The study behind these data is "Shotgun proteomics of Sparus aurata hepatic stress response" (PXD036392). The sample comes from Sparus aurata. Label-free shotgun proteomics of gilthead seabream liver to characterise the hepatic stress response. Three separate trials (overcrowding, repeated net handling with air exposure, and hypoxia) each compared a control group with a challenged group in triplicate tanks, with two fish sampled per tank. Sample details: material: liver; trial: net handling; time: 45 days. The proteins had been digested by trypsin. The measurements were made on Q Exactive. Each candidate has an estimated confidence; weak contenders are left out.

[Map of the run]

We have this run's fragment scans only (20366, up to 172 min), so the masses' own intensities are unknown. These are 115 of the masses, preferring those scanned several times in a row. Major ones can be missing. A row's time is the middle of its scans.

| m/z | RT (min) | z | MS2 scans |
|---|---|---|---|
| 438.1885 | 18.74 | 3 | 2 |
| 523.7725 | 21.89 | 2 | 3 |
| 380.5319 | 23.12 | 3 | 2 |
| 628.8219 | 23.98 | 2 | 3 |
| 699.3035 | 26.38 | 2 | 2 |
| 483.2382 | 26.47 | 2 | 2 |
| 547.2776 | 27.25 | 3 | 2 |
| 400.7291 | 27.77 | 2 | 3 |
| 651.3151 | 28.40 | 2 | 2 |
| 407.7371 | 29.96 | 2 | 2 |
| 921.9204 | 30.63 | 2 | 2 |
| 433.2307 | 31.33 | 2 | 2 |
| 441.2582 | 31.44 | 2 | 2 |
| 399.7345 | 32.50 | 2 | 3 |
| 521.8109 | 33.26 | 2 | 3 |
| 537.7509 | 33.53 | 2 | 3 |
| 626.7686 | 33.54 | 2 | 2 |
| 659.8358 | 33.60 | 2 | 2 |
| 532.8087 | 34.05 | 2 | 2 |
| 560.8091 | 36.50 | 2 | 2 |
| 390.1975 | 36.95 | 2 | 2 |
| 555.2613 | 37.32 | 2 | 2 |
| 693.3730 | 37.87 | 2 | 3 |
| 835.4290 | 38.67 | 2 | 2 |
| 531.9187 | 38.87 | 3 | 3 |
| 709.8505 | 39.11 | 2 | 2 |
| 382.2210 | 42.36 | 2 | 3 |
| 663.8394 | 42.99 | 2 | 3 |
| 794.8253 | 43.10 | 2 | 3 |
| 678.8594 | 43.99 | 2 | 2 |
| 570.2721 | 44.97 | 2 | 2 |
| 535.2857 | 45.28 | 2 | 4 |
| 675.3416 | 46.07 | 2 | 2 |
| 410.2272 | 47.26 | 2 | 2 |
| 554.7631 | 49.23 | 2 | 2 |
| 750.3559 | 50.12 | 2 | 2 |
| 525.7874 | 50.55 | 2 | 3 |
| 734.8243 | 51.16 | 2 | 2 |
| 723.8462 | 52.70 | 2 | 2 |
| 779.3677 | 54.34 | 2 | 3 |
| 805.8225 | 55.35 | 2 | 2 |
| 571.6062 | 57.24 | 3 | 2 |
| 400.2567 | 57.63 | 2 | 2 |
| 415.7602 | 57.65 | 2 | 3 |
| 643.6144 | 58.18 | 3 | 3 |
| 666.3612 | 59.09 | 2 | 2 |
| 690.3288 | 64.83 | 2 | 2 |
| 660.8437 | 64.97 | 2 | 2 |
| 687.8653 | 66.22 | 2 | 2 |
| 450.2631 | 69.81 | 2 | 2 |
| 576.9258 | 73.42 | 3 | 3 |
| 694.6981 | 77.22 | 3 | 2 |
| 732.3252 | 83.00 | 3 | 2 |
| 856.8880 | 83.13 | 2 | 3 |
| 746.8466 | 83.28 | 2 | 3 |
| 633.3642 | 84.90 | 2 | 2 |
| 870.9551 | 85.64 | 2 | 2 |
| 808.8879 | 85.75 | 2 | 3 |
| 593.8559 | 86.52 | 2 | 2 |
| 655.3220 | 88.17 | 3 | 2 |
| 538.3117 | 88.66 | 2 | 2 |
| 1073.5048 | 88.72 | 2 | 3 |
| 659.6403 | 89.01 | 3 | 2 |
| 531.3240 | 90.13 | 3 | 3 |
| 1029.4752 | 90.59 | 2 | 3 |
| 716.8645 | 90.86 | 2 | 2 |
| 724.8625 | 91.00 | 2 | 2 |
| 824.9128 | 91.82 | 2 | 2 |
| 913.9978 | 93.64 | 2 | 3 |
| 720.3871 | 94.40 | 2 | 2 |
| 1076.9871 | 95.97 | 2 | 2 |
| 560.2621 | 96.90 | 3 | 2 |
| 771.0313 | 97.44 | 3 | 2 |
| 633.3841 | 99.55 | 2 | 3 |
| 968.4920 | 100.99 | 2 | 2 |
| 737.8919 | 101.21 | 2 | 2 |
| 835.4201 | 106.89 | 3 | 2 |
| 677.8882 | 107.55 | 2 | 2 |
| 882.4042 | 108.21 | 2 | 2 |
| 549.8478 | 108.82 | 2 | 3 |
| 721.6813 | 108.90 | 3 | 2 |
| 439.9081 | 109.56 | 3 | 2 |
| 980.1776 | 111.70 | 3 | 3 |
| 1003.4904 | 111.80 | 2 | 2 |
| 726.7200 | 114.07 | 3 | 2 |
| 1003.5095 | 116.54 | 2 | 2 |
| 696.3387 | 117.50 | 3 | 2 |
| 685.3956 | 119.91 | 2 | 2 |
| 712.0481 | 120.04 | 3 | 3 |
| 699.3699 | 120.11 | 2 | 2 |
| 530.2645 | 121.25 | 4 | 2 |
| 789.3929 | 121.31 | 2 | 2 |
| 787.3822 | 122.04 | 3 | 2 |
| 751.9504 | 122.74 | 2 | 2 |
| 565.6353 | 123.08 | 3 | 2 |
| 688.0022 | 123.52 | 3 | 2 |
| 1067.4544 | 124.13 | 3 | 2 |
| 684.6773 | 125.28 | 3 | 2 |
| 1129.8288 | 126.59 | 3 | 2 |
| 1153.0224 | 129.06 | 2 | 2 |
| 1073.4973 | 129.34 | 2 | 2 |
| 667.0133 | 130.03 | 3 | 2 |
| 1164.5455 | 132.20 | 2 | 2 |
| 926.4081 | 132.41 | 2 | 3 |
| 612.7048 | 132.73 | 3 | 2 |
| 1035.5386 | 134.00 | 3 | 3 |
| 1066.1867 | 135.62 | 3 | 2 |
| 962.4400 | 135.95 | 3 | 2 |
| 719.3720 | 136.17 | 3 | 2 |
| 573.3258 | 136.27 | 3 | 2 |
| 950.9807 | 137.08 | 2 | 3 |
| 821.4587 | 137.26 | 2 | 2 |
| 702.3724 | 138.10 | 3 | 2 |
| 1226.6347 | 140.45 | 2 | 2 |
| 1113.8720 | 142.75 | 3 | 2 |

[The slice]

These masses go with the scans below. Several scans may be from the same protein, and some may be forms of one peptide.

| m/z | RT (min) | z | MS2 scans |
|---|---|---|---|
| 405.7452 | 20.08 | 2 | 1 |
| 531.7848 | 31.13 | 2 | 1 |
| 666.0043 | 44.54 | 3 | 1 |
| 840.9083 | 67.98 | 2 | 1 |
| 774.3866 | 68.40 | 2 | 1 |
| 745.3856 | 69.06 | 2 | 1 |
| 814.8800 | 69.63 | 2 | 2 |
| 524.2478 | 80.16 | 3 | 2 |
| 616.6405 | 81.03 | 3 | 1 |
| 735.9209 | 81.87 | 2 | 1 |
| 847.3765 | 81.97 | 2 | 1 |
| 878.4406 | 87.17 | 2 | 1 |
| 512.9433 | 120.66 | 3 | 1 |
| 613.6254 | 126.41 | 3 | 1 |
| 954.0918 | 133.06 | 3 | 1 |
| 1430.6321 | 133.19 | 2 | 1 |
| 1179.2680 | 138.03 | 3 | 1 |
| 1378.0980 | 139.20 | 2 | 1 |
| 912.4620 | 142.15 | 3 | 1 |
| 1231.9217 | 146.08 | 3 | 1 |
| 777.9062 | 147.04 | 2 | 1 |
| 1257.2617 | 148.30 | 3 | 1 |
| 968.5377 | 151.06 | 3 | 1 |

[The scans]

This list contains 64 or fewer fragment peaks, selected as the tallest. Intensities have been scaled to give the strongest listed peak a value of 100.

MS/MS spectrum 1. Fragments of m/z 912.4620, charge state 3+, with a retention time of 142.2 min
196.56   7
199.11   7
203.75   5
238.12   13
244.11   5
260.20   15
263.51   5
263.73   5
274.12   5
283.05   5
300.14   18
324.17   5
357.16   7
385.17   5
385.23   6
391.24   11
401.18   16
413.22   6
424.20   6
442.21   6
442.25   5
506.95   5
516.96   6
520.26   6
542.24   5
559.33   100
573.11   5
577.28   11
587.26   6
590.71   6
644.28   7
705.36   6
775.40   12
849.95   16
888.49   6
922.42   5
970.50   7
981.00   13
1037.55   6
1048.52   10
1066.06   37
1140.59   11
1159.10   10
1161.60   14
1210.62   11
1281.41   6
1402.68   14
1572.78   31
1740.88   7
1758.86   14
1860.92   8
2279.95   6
Leading candidate: YGPTWGIFDGRQPVLC(cam)ITDPAMIK
Est. probability: 90%
Marked peaks: 199.11 -> int. PT, 244.11 -> int. WG, 260.20 -> y2, 274.12 -> int. LC(cam), 300.14 -> b3-H2O, 385.17 -> int. TDPA, 391.24 -> y3, 401.18 -> b4-H2O, 413.22 -> int. PAMI, 442.21 -> int. GPTW, 559.33 -> y5, 587.26 -> b5-H2O, 644.28 -> b6-H2O, 775.40 -> y7, 849.95 -> y15++, 888.49 -> y8, 981.00 -> b17++, 1037.55 -> y18++, 1048.52 -> y9, 1066.06 -> y19++, 1159.10 -> y20++, 1161.60 -> y10

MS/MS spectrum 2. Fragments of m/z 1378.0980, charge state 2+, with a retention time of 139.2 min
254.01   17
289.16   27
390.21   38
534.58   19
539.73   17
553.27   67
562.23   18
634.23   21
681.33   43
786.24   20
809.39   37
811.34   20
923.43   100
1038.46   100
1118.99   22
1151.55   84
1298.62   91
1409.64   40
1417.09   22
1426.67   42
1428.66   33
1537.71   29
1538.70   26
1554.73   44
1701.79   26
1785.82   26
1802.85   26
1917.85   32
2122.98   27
Leading candidate: SSDTENGFDTFQQFLDNQQYTNR
Est. probability: 99%
Marked peaks: 289.16 -> y2, 390.21 -> y3, 553.27 -> y4, 634.23 -> b6, 681.33 -> y5, 809.39 -> y6, 923.43 -> y7, 1038.46 -> y8, 1151.55 -> y9, 1298.62 -> y10, 1409.64 -> y11-NH3, 1426.67 -> y11, 1537.71 -> y12-NH3, 1554.73 -> y12, 1701.79 -> y13, 1785.82 -> y14-NH3, 1802.85 -> y14, 1917.85 -> y15

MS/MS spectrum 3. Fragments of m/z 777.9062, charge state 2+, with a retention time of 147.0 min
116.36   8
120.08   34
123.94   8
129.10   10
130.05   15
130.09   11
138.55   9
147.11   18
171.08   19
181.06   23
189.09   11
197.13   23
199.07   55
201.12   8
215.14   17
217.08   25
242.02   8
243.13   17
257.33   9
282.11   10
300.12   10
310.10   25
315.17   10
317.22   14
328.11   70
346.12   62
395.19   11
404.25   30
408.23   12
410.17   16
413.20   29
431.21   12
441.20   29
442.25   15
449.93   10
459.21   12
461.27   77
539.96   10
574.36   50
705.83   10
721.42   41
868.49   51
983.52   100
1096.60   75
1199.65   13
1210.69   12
Leading candidate: ESEIIDFFLGSGLK
Est. probability: 99%
Marked peaks: 120.08 -> Imm-F, 129.10 -> y1-H2O, 130.09 -> y1-NH3, 147.11 -> y1, 189.09 -> a2, 199.07 -> b2-H2O, 215.14 -> int. EI-CO, 217.08 -> b2, 243.13 -> int. EI, 315.17 -> int. LGSG, 317.22 -> y3, 328.11 -> b3-H2O, 346.12 -> b3, 404.25 -> y4, 408.23 -> int. FFL, 410.17 -> int. DFF, 431.21 -> a4, 441.20 -> b4-H2O, 459.21 -> b4, 461.27 -> y5, 574.36 -> y6, 721.42 -> y7, 868.49 -> y8, 983.52 -> y9, 1096.60 -> y10

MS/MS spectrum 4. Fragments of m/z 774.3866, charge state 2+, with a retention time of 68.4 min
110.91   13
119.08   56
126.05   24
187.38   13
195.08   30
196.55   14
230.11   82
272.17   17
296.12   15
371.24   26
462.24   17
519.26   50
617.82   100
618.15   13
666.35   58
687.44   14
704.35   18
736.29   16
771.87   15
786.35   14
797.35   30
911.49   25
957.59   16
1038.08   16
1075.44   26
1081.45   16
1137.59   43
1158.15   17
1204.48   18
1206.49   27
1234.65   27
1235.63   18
Leading candidate: DTPPPEPQLSDVPR
Est. probability: 90%
Marked peaks: 272.17 -> y2, 296.12 -> b3-H2O, 371.24 -> y3, 617.82 -> y11++, 666.35 -> y12++, 911.49 -> y8, 1137.59 -> y10, 1234.65 -> y11
Probably mixed in: TQLEYDYDGPSMK, 2+, precursor 773.84. Ions: 230.11 -> b2, 462.24 -> y4, 519.26 -> y5, 797.35 -> y7, 1075.44 -> y9, 1204.48 -> y10

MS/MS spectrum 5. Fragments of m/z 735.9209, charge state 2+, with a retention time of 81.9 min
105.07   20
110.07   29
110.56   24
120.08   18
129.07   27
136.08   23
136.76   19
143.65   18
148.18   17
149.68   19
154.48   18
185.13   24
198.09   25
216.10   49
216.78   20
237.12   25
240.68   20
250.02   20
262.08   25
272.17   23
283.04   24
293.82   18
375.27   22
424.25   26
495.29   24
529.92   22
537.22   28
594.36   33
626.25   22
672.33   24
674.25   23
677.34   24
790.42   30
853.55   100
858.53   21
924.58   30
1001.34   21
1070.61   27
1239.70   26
Leading candidate: IATC(cam)TAPVNIAVIK
Est. probability: 60%
Marked peaks: 185.13 -> b2, 853.55 -> y8, 924.58 -> y9

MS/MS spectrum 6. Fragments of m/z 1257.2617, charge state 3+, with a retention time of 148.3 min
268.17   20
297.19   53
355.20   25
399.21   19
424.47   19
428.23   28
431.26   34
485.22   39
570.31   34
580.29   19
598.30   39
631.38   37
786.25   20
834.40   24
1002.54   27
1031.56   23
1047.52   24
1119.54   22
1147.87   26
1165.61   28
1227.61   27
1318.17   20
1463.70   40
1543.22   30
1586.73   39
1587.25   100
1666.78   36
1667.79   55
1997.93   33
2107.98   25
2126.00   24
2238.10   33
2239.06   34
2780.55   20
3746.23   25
Leading candidate: AAMGPGISC(cam)MNDLTIIQTTQGFC(cam)HYLEESLGNLK
Est. probability: 90%
Marked peaks: 268.17 -> int. PGI, 355.20 -> int. PGIS, 431.26 -> y4, 485.22 -> b6, 570.31 -> a7, 580.29 -> b7-H2O, 598.30 -> b7, 631.38 -> y6, 1002.54 -> y9, 1119.54 -> y19++, 1165.61 -> y10, 1543.22 -> y26++, 1586.73 -> y27++, 1587.25 -> y27++ isotope, 1666.78 -> y14, 1667.79 -> y14 isotope, 2107.98 -> y18-NH3, 2238.10 -> y19

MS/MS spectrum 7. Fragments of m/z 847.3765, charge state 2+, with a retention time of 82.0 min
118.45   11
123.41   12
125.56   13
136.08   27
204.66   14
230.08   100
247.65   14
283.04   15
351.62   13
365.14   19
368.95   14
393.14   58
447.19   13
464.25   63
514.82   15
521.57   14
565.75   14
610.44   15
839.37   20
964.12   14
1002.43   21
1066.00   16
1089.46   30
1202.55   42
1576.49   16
Leading candidate: DNYVLSYTC(cam)NPGYK
Est. probability: 99%
Marked peaks: 136.08 -> Imm-Y, 230.08 -> b2, 365.14 -> a3, 393.14 -> b3, 464.25 -> y4, 839.37 -> y7, 1002.43 -> y8, 1089.46 -> y9, 1202.55 -> y10

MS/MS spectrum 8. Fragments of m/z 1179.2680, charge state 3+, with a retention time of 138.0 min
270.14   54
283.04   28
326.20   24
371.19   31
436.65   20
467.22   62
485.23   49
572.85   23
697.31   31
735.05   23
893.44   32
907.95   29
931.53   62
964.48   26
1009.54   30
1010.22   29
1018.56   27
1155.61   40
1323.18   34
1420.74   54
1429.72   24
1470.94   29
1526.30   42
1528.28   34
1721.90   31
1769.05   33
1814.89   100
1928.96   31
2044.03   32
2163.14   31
Leading candidate: TPATNPDPVSSLSLLDLPTSSESAHSPSTC(cam)LLLK
Est. probability: 90%
Marked peaks: 270.14 -> b3, 371.19 -> b4, 467.22 -> b5-H2O, 485.23 -> b5, 697.31 -> b7, 893.44 -> b9, 907.95 -> y17++, 931.53 -> y8, 964.48 -> y18++, 1018.56 -> y9, 1155.61 -> y10, 1526.30 -> y29++, 1721.90 -> b17, 1814.89 -> y17

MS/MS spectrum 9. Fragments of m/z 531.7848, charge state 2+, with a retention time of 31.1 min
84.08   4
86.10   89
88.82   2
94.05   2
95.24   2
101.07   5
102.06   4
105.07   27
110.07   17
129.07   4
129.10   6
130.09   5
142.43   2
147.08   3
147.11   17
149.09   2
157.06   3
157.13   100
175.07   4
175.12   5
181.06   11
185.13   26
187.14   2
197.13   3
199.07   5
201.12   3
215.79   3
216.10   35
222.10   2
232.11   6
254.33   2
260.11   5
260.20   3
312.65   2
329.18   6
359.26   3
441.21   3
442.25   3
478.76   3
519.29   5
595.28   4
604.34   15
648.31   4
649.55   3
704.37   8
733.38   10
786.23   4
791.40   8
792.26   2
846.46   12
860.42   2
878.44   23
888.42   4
Leading candidate: ALSSGQC(cam)VLK
Est. probability: 99%
Marked peaks: 84.08 -> Imm-K-NH3, 86.10 -> Imm-L/I, 101.07 -> Imm-Q, 129.10 -> y1-H2O, 130.09 -> y1-NH3, 147.08 -> int. SS-CO, 147.11 -> y1, 157.06 -> int. SS-H2O, 157.13 -> a2, 175.07 -> int. SS, 185.13 -> b2, 201.12 -> int. LS, 232.11 -> int. C(cam)V-CO, 260.11 -> int. C(cam)V, 260.20 -> y2, 359.26 -> y3, 519.29 -> y4, 704.37 -> y6, 791.40 -> y7, 860.42 -> y8-H2O, 878.44 -> y8

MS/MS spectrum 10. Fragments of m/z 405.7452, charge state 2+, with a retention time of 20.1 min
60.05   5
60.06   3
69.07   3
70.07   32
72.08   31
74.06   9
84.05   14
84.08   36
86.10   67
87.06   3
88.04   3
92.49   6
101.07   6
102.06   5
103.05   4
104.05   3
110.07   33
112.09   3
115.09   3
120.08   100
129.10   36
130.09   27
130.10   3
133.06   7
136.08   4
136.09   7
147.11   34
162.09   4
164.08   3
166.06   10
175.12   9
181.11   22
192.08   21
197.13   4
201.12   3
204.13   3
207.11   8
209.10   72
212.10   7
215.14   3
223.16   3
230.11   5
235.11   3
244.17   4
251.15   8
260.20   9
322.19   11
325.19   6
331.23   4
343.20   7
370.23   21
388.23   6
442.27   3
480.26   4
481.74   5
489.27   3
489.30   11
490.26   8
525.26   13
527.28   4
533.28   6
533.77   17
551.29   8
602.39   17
Leading candidate: AHLGTALK
Est. probability: 90%
Marked peaks: 74.06 -> Imm-T, 84.08 -> Imm-K-NH3, 86.10 -> Imm-L/I, 110.07 -> Imm-H, 129.10 -> y1-H2O, 130.09 -> y1-NH3, 147.11 -> y1, 181.11 -> a2, 209.10 -> b2, 212.10 -> int. GTA-H2O, 223.16 -> int. HL-CO, 230.11 -> int. GTA, 251.15 -> int. HL, 260.20 -> y2, 322.19 -> b3, 331.23 -> y3, 343.20 -> int. LGTA, 370.23 -> y7++, 480.26 -> b5, 489.30 -> y5, 533.28 -> b6-H2O, 551.29 -> b6, 602.39 -> y6

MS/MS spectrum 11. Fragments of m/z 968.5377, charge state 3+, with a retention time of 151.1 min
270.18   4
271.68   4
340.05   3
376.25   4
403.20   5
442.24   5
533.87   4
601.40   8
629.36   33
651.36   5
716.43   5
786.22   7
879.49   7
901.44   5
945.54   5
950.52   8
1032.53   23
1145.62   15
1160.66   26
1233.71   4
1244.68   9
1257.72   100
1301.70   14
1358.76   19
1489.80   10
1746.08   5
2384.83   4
Leading candidate: GELGGKFETLIVGLMTPPLAYDVTLLR
Est. probability: 90%
Marked peaks: 270.18 -> int. IVG, 403.20 -> int. GLMT, 601.40 -> y5, 629.36 -> y11++, 651.36 -> b13++, 716.43 -> y6, 879.49 -> y7, 901.44 -> b9-H2O, 950.52 -> y8, 1032.53 -> b10, 1145.62 -> b11, 1160.66 -> y10, 1244.68 -> b12, 1257.72 -> y11, 1301.70 -> b13, 1358.76 -> y12, 1489.80 -> y13

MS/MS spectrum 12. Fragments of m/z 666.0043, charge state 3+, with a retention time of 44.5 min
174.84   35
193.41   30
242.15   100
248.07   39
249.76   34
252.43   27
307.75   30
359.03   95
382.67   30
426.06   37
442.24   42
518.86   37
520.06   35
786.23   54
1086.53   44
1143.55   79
Leading candidate: LQAVNQAGAGPHSEQVSFR
Est. probability: 60%
Marked peaks: 242.15 -> b2, 1086.53 -> y9, 1143.55 -> y10

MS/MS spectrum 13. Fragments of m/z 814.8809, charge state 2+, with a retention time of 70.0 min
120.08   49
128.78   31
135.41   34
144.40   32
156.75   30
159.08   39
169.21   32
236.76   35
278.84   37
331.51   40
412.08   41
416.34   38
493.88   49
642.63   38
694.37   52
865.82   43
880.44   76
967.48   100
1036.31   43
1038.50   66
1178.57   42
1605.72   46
Leading candidate: ASGNFNASADAEALYK
Est. probability: 90%
Marked peaks: 120.08 -> Imm-F, 159.08 -> b2, 694.37 -> y6, 880.44 -> y8, 967.48 -> y9, 1038.50 -> y10

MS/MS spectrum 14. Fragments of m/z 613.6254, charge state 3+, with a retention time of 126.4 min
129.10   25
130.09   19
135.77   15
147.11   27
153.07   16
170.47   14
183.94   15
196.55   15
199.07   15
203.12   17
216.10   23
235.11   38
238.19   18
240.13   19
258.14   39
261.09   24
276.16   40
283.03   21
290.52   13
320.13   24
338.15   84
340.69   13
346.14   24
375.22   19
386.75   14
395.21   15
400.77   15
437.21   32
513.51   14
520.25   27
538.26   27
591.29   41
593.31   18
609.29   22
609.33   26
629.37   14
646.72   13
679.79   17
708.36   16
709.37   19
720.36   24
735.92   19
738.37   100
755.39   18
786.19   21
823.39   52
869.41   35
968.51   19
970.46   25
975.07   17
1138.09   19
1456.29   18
Leading candidate: AEHVTAVDFMESFVEK
Est. probability: 99%
Marked peaks: 129.10 -> y1-H2O, 130.09 -> y1-NH3, 147.11 -> y1, 235.11 -> int. SF, 258.14 -> y2-H2O, 261.09 -> int. ME, 276.16 -> y2, 320.13 -> b3-H2O, 338.15 -> b3, 375.22 -> y3, 437.21 -> b4, 520.25 -> b5-H2O, 538.26 -> b5, 591.29 -> b6-H2O, 609.29 -> b6, 609.33 -> y5, 708.36 -> b7, 720.36 -> y6-H2O, 738.37 -> y6, 823.39 -> b8, 869.41 -> y7, 970.46 -> b9

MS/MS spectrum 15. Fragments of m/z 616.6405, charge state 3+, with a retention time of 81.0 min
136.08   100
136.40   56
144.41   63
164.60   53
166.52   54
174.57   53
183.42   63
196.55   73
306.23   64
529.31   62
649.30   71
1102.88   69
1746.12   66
Leading candidate: HPDLWPEPEAFKPER
Est. probability: 60%
Marked peaks: 529.31 -> y4, 649.30 -> b5

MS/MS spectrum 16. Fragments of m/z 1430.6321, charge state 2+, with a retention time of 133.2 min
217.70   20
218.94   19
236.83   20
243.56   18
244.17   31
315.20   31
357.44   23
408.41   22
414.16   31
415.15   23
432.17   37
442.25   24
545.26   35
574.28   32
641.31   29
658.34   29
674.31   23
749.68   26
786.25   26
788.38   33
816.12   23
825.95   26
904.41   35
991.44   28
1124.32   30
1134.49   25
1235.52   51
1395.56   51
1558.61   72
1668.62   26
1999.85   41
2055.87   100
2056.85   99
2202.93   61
Leading candidate: SNTEILFGPTEIYC(cam)DESGSWSGDAPK
Est. probability: 90%
Marked peaks: 244.17 -> y2, 315.20 -> y3, 414.16 -> b4-H2O, 415.15 -> b4-NH3, 432.17 -> b4, 545.26 -> b5, 574.28 -> y6, 641.31 -> b6-NH3, 658.34 -> b6, 788.38 -> b7-NH3, 904.41 -> y9, 991.44 -> y10, 1235.52 -> y12, 1395.56 -> y13, 1558.61 -> y14, 2055.87 -> y19, 2202.93 -> y20

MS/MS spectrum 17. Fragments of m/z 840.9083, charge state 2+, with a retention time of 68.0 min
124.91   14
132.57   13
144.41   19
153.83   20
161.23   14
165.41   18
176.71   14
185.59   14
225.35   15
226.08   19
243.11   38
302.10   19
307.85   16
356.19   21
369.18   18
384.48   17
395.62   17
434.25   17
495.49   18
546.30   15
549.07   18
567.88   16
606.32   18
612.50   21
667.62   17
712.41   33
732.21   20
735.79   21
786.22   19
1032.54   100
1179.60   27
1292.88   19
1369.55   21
Leading candidate: EDGISFPSASAQGSTVK
Est. probability: 90%
Marked peaks: 302.10 -> b3, 434.25 -> y4, 1032.54 -> y11, 1179.60 -> y12

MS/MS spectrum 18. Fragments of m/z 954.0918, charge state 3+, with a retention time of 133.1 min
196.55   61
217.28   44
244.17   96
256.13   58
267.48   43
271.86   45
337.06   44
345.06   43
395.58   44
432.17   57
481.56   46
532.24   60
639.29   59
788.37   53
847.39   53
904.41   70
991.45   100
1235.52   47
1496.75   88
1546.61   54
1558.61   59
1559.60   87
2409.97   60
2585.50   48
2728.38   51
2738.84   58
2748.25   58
Same neutral mass as scan 16, at another charge and at about the same time. Shared peaks include scan 16's b4, y2, y9, y10, y12 and y14.
Leading candidate: SNTEILFGPTEIYC(cam)DESGSWSGDAPK
Est. probability: 90%
Marked peaks: 244.17 -> y2, 256.13 -> int. GPT, 432.17 -> b4, 788.37 -> b7-NH3, 847.39 -> y8, 904.41 -> y9, 991.45 -> y10, 1235.52 -> y12, 1558.61 -> y14, 1559.60 -> y14 isotope

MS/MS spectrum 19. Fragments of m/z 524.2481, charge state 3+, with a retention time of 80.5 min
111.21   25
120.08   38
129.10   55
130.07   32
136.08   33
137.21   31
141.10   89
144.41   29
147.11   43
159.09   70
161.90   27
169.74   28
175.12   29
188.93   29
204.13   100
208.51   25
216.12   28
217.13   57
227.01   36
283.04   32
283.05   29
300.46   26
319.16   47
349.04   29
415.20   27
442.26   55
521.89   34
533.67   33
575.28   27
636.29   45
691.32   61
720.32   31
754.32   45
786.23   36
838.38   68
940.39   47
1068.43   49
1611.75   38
Leading candidate: not identified

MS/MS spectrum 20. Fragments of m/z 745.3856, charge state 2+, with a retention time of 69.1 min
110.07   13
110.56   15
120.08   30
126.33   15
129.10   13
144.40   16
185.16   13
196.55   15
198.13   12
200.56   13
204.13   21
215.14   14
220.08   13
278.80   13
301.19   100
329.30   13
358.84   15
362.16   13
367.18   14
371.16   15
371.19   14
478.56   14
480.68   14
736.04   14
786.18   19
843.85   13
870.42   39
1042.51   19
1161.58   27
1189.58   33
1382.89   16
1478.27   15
Leading candidate: RLQDEIDATFPGK
Est. probability: 90%
Marked peaks: 120.08 -> Imm-F, 129.10 -> y1-H2O, 204.13 -> y2, 301.19 -> y3, 870.42 -> b7, 1042.51 -> b9, 1161.58 -> a10, 1189.58 -> b10

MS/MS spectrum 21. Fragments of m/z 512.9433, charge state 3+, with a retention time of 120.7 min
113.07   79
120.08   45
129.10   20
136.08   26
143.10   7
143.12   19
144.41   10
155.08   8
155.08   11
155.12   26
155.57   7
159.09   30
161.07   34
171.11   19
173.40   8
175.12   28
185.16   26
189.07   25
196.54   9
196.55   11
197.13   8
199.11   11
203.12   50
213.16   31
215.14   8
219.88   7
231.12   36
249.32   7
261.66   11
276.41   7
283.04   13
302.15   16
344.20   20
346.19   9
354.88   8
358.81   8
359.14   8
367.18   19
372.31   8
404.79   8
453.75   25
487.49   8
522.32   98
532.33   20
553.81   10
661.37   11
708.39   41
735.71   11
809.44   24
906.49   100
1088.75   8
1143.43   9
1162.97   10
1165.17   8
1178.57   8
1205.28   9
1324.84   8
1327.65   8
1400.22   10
Leading candidate: GMIVMVPTWPLHR
Est. probability: 99%
Marked peaks: 159.09 -> Imm-W, 161.07 -> a2, 175.12 -> y1, 189.07 -> b2, 261.66 -> y4++, 302.15 -> b3, 344.20 -> int. MIV, 346.19 -> y5-NH3++, 453.75 -> y7++, 522.32 -> y4, 708.39 -> y5, 809.44 -> y6, 906.49 -> y7

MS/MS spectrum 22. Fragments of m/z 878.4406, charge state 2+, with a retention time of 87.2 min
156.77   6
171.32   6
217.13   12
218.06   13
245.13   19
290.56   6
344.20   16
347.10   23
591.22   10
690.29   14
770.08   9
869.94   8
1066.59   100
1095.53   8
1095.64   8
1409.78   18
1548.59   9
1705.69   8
Leading candidate: C(cam)GEPFVPTTVAPEPVR
Est. probability: 90%
Marked peaks: 217.13 -> int. PF-CO, 218.06 -> b2, 245.13 -> int. PF, 344.20 -> int. PFV, 347.10 -> b3, 591.22 -> b5, 690.29 -> b6, 1066.59 -> y10, 1409.78 -> y13

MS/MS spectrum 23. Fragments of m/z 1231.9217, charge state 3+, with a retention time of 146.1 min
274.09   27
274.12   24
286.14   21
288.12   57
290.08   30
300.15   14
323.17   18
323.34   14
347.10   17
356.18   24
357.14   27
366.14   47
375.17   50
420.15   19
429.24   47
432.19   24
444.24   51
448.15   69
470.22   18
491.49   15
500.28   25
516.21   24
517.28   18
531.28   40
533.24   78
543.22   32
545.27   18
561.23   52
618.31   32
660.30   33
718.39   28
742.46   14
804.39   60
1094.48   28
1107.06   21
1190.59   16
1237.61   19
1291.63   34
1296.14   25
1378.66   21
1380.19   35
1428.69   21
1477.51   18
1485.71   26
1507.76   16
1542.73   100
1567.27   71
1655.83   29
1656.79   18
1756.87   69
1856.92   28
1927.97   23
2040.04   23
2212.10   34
Leading candidate: TGEC(cam)LPNYGIDYVGDLAVTLGGHTC(cam)LLWSSPEAK
Est. probability: 99%
Marked peaks: 274.12 -> int. C(cam)L, 286.14 -> int. GID, 288.12 -> b3, 290.08 -> int. EC(cam), 300.15 -> int. DLA, 347.10 -> int. GEC(cam), 375.17 -> int. PNY, 420.15 -> a4, 432.19 -> int. PNYG, 444.24 -> y4, 448.15 -> b4, 500.28 -> int. LLWS, 531.28 -> y5, 533.24 -> a5, 543.22 -> b5-H2O, 545.27 -> int. PNYGI, 561.23 -> b5, 618.31 -> y6, 660.30 -> int. PNYGID, 804.39 -> y7, 1190.59 -> y10, 1237.61 -> y23++, 1291.63 -> y11, 1380.19 -> y26++, 1428.69 -> y12, 1485.71 -> y13, 1542.73 -> y14, 1567.27 -> y29++, 1655.83 -> y15, 1756.87 -> y16, 2040.04 -> y19, 2212.10 -> y21

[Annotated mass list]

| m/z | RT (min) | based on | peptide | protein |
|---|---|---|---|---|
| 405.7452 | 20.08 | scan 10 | AHLGTALK | RPS23 |
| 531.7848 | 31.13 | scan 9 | ALSSGQC(cam)VLK | FAHD2A |
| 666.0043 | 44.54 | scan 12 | LQAVNQAGAGPHSEQVSFR (uncertain) | FNDC3B, if the peptide is right |
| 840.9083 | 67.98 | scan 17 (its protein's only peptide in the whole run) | EDGISFPSASAQGSTVK | STAM2 (rests on one peptide) |
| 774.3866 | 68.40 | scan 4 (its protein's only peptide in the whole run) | DTPPPEPQLSDVPR | nccrp1 (rests on one peptide) |
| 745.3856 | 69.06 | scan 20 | RLQDEIDATFPGK | Cytochrome P450 3A (A0A671TVE8) |
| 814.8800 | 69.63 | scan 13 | ASGNFNASADAEALYK | ANXA5 |
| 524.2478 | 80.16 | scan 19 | unknown | - |
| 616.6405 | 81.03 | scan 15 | HPDLWPEPEAFKPER (uncertain) | a variant or close relative of Cytochrome P450 3A (A0A671TVE8), if the peptide is right |
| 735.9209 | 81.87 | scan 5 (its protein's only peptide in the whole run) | IATC(cam)TAPVNIAVIK (uncertain) | MVD, if the peptide is right (rests on one peptide) |
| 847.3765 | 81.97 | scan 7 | DNYVLSYTC(cam)NPGYK | a variant or close relative of Sushi domain-containing protein (A0A671VP38) |
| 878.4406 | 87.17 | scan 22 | C(cam)GEPFVPTTVAPEPVR | Prothrombin (A0A671UFW5) |
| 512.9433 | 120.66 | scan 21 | GMIVMVPTWPLHR | Cytochrome P450 3A (A0A671TVE8) |
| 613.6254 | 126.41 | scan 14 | AEHVTAVDFMESFVEK | pmt |
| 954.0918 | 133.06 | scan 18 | SNTEILFGPTEIYC(cam)DESGSWSGDAPK | Sushi domain-containing protein (A0A671VP38) |
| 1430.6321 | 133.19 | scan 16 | SNTEILFGPTEIYC(cam)DESGSWSGDAPK | Sushi domain-containing protein (A0A671VP38) |
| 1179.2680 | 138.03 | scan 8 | TPATNPDPVSSLSLLDLPTSSESAHSPSTC(cam)LLLK | FNDC3B |
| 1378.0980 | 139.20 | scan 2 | SSDTENGFDTFQQFLDNQQYTNR | pmt |
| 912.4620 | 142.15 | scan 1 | YGPTWGIFDGRQPVLC(cam)ITDPAMIK | Cytochrome P450 3A (A0A671TVE8) |
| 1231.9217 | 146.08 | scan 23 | TGEC(cam)LPNYGIDYVGDLAVTLGGHTC(cam)LLWSSPEAK | Prothrombin (A0A671UFW5) |
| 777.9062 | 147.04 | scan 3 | ESEIIDFFLGSGLK | RPS2 |
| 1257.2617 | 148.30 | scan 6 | AAMGPGISC(cam)MNDLTIIQTTQGFC(cam)HYLEESLGNLK | PGM2 |
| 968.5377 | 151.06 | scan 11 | GELGGKFETLIVGLMTPPLAYDVTLLR | ANXA5 |

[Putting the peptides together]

- Scans 1, 20 and 21: 3 peptides of Cytochrome P450 3A (LOC115579252, A0A671TVE8). These scans cover residues 68-91, 333-345 and 394-406 of its 512 residues. Scan 15 may belong here too.
- Scans 2 and 14: 2 peptides of phosphoethanolamine N-methyltransferase (pmt, A0A671VYI3). These scans cover residues 71-86 and 227-249 of its 492 residues.
- Scans 7, 16 and 18: 2 peptides of Sushi domain-containing protein (A0A671VP38) or of its close relatives.
- Scans 11 and 13: 2 peptides of Annexin (ANXA5, A0A671YXJ0). These scans cover residues 9-24 and 69-95 of its 317 residues.
- Scans 22 and 23: 2 peptides of Prothrombin (f2, A0A671UFW5). These scans cover residues 204-253 of its 633 residues.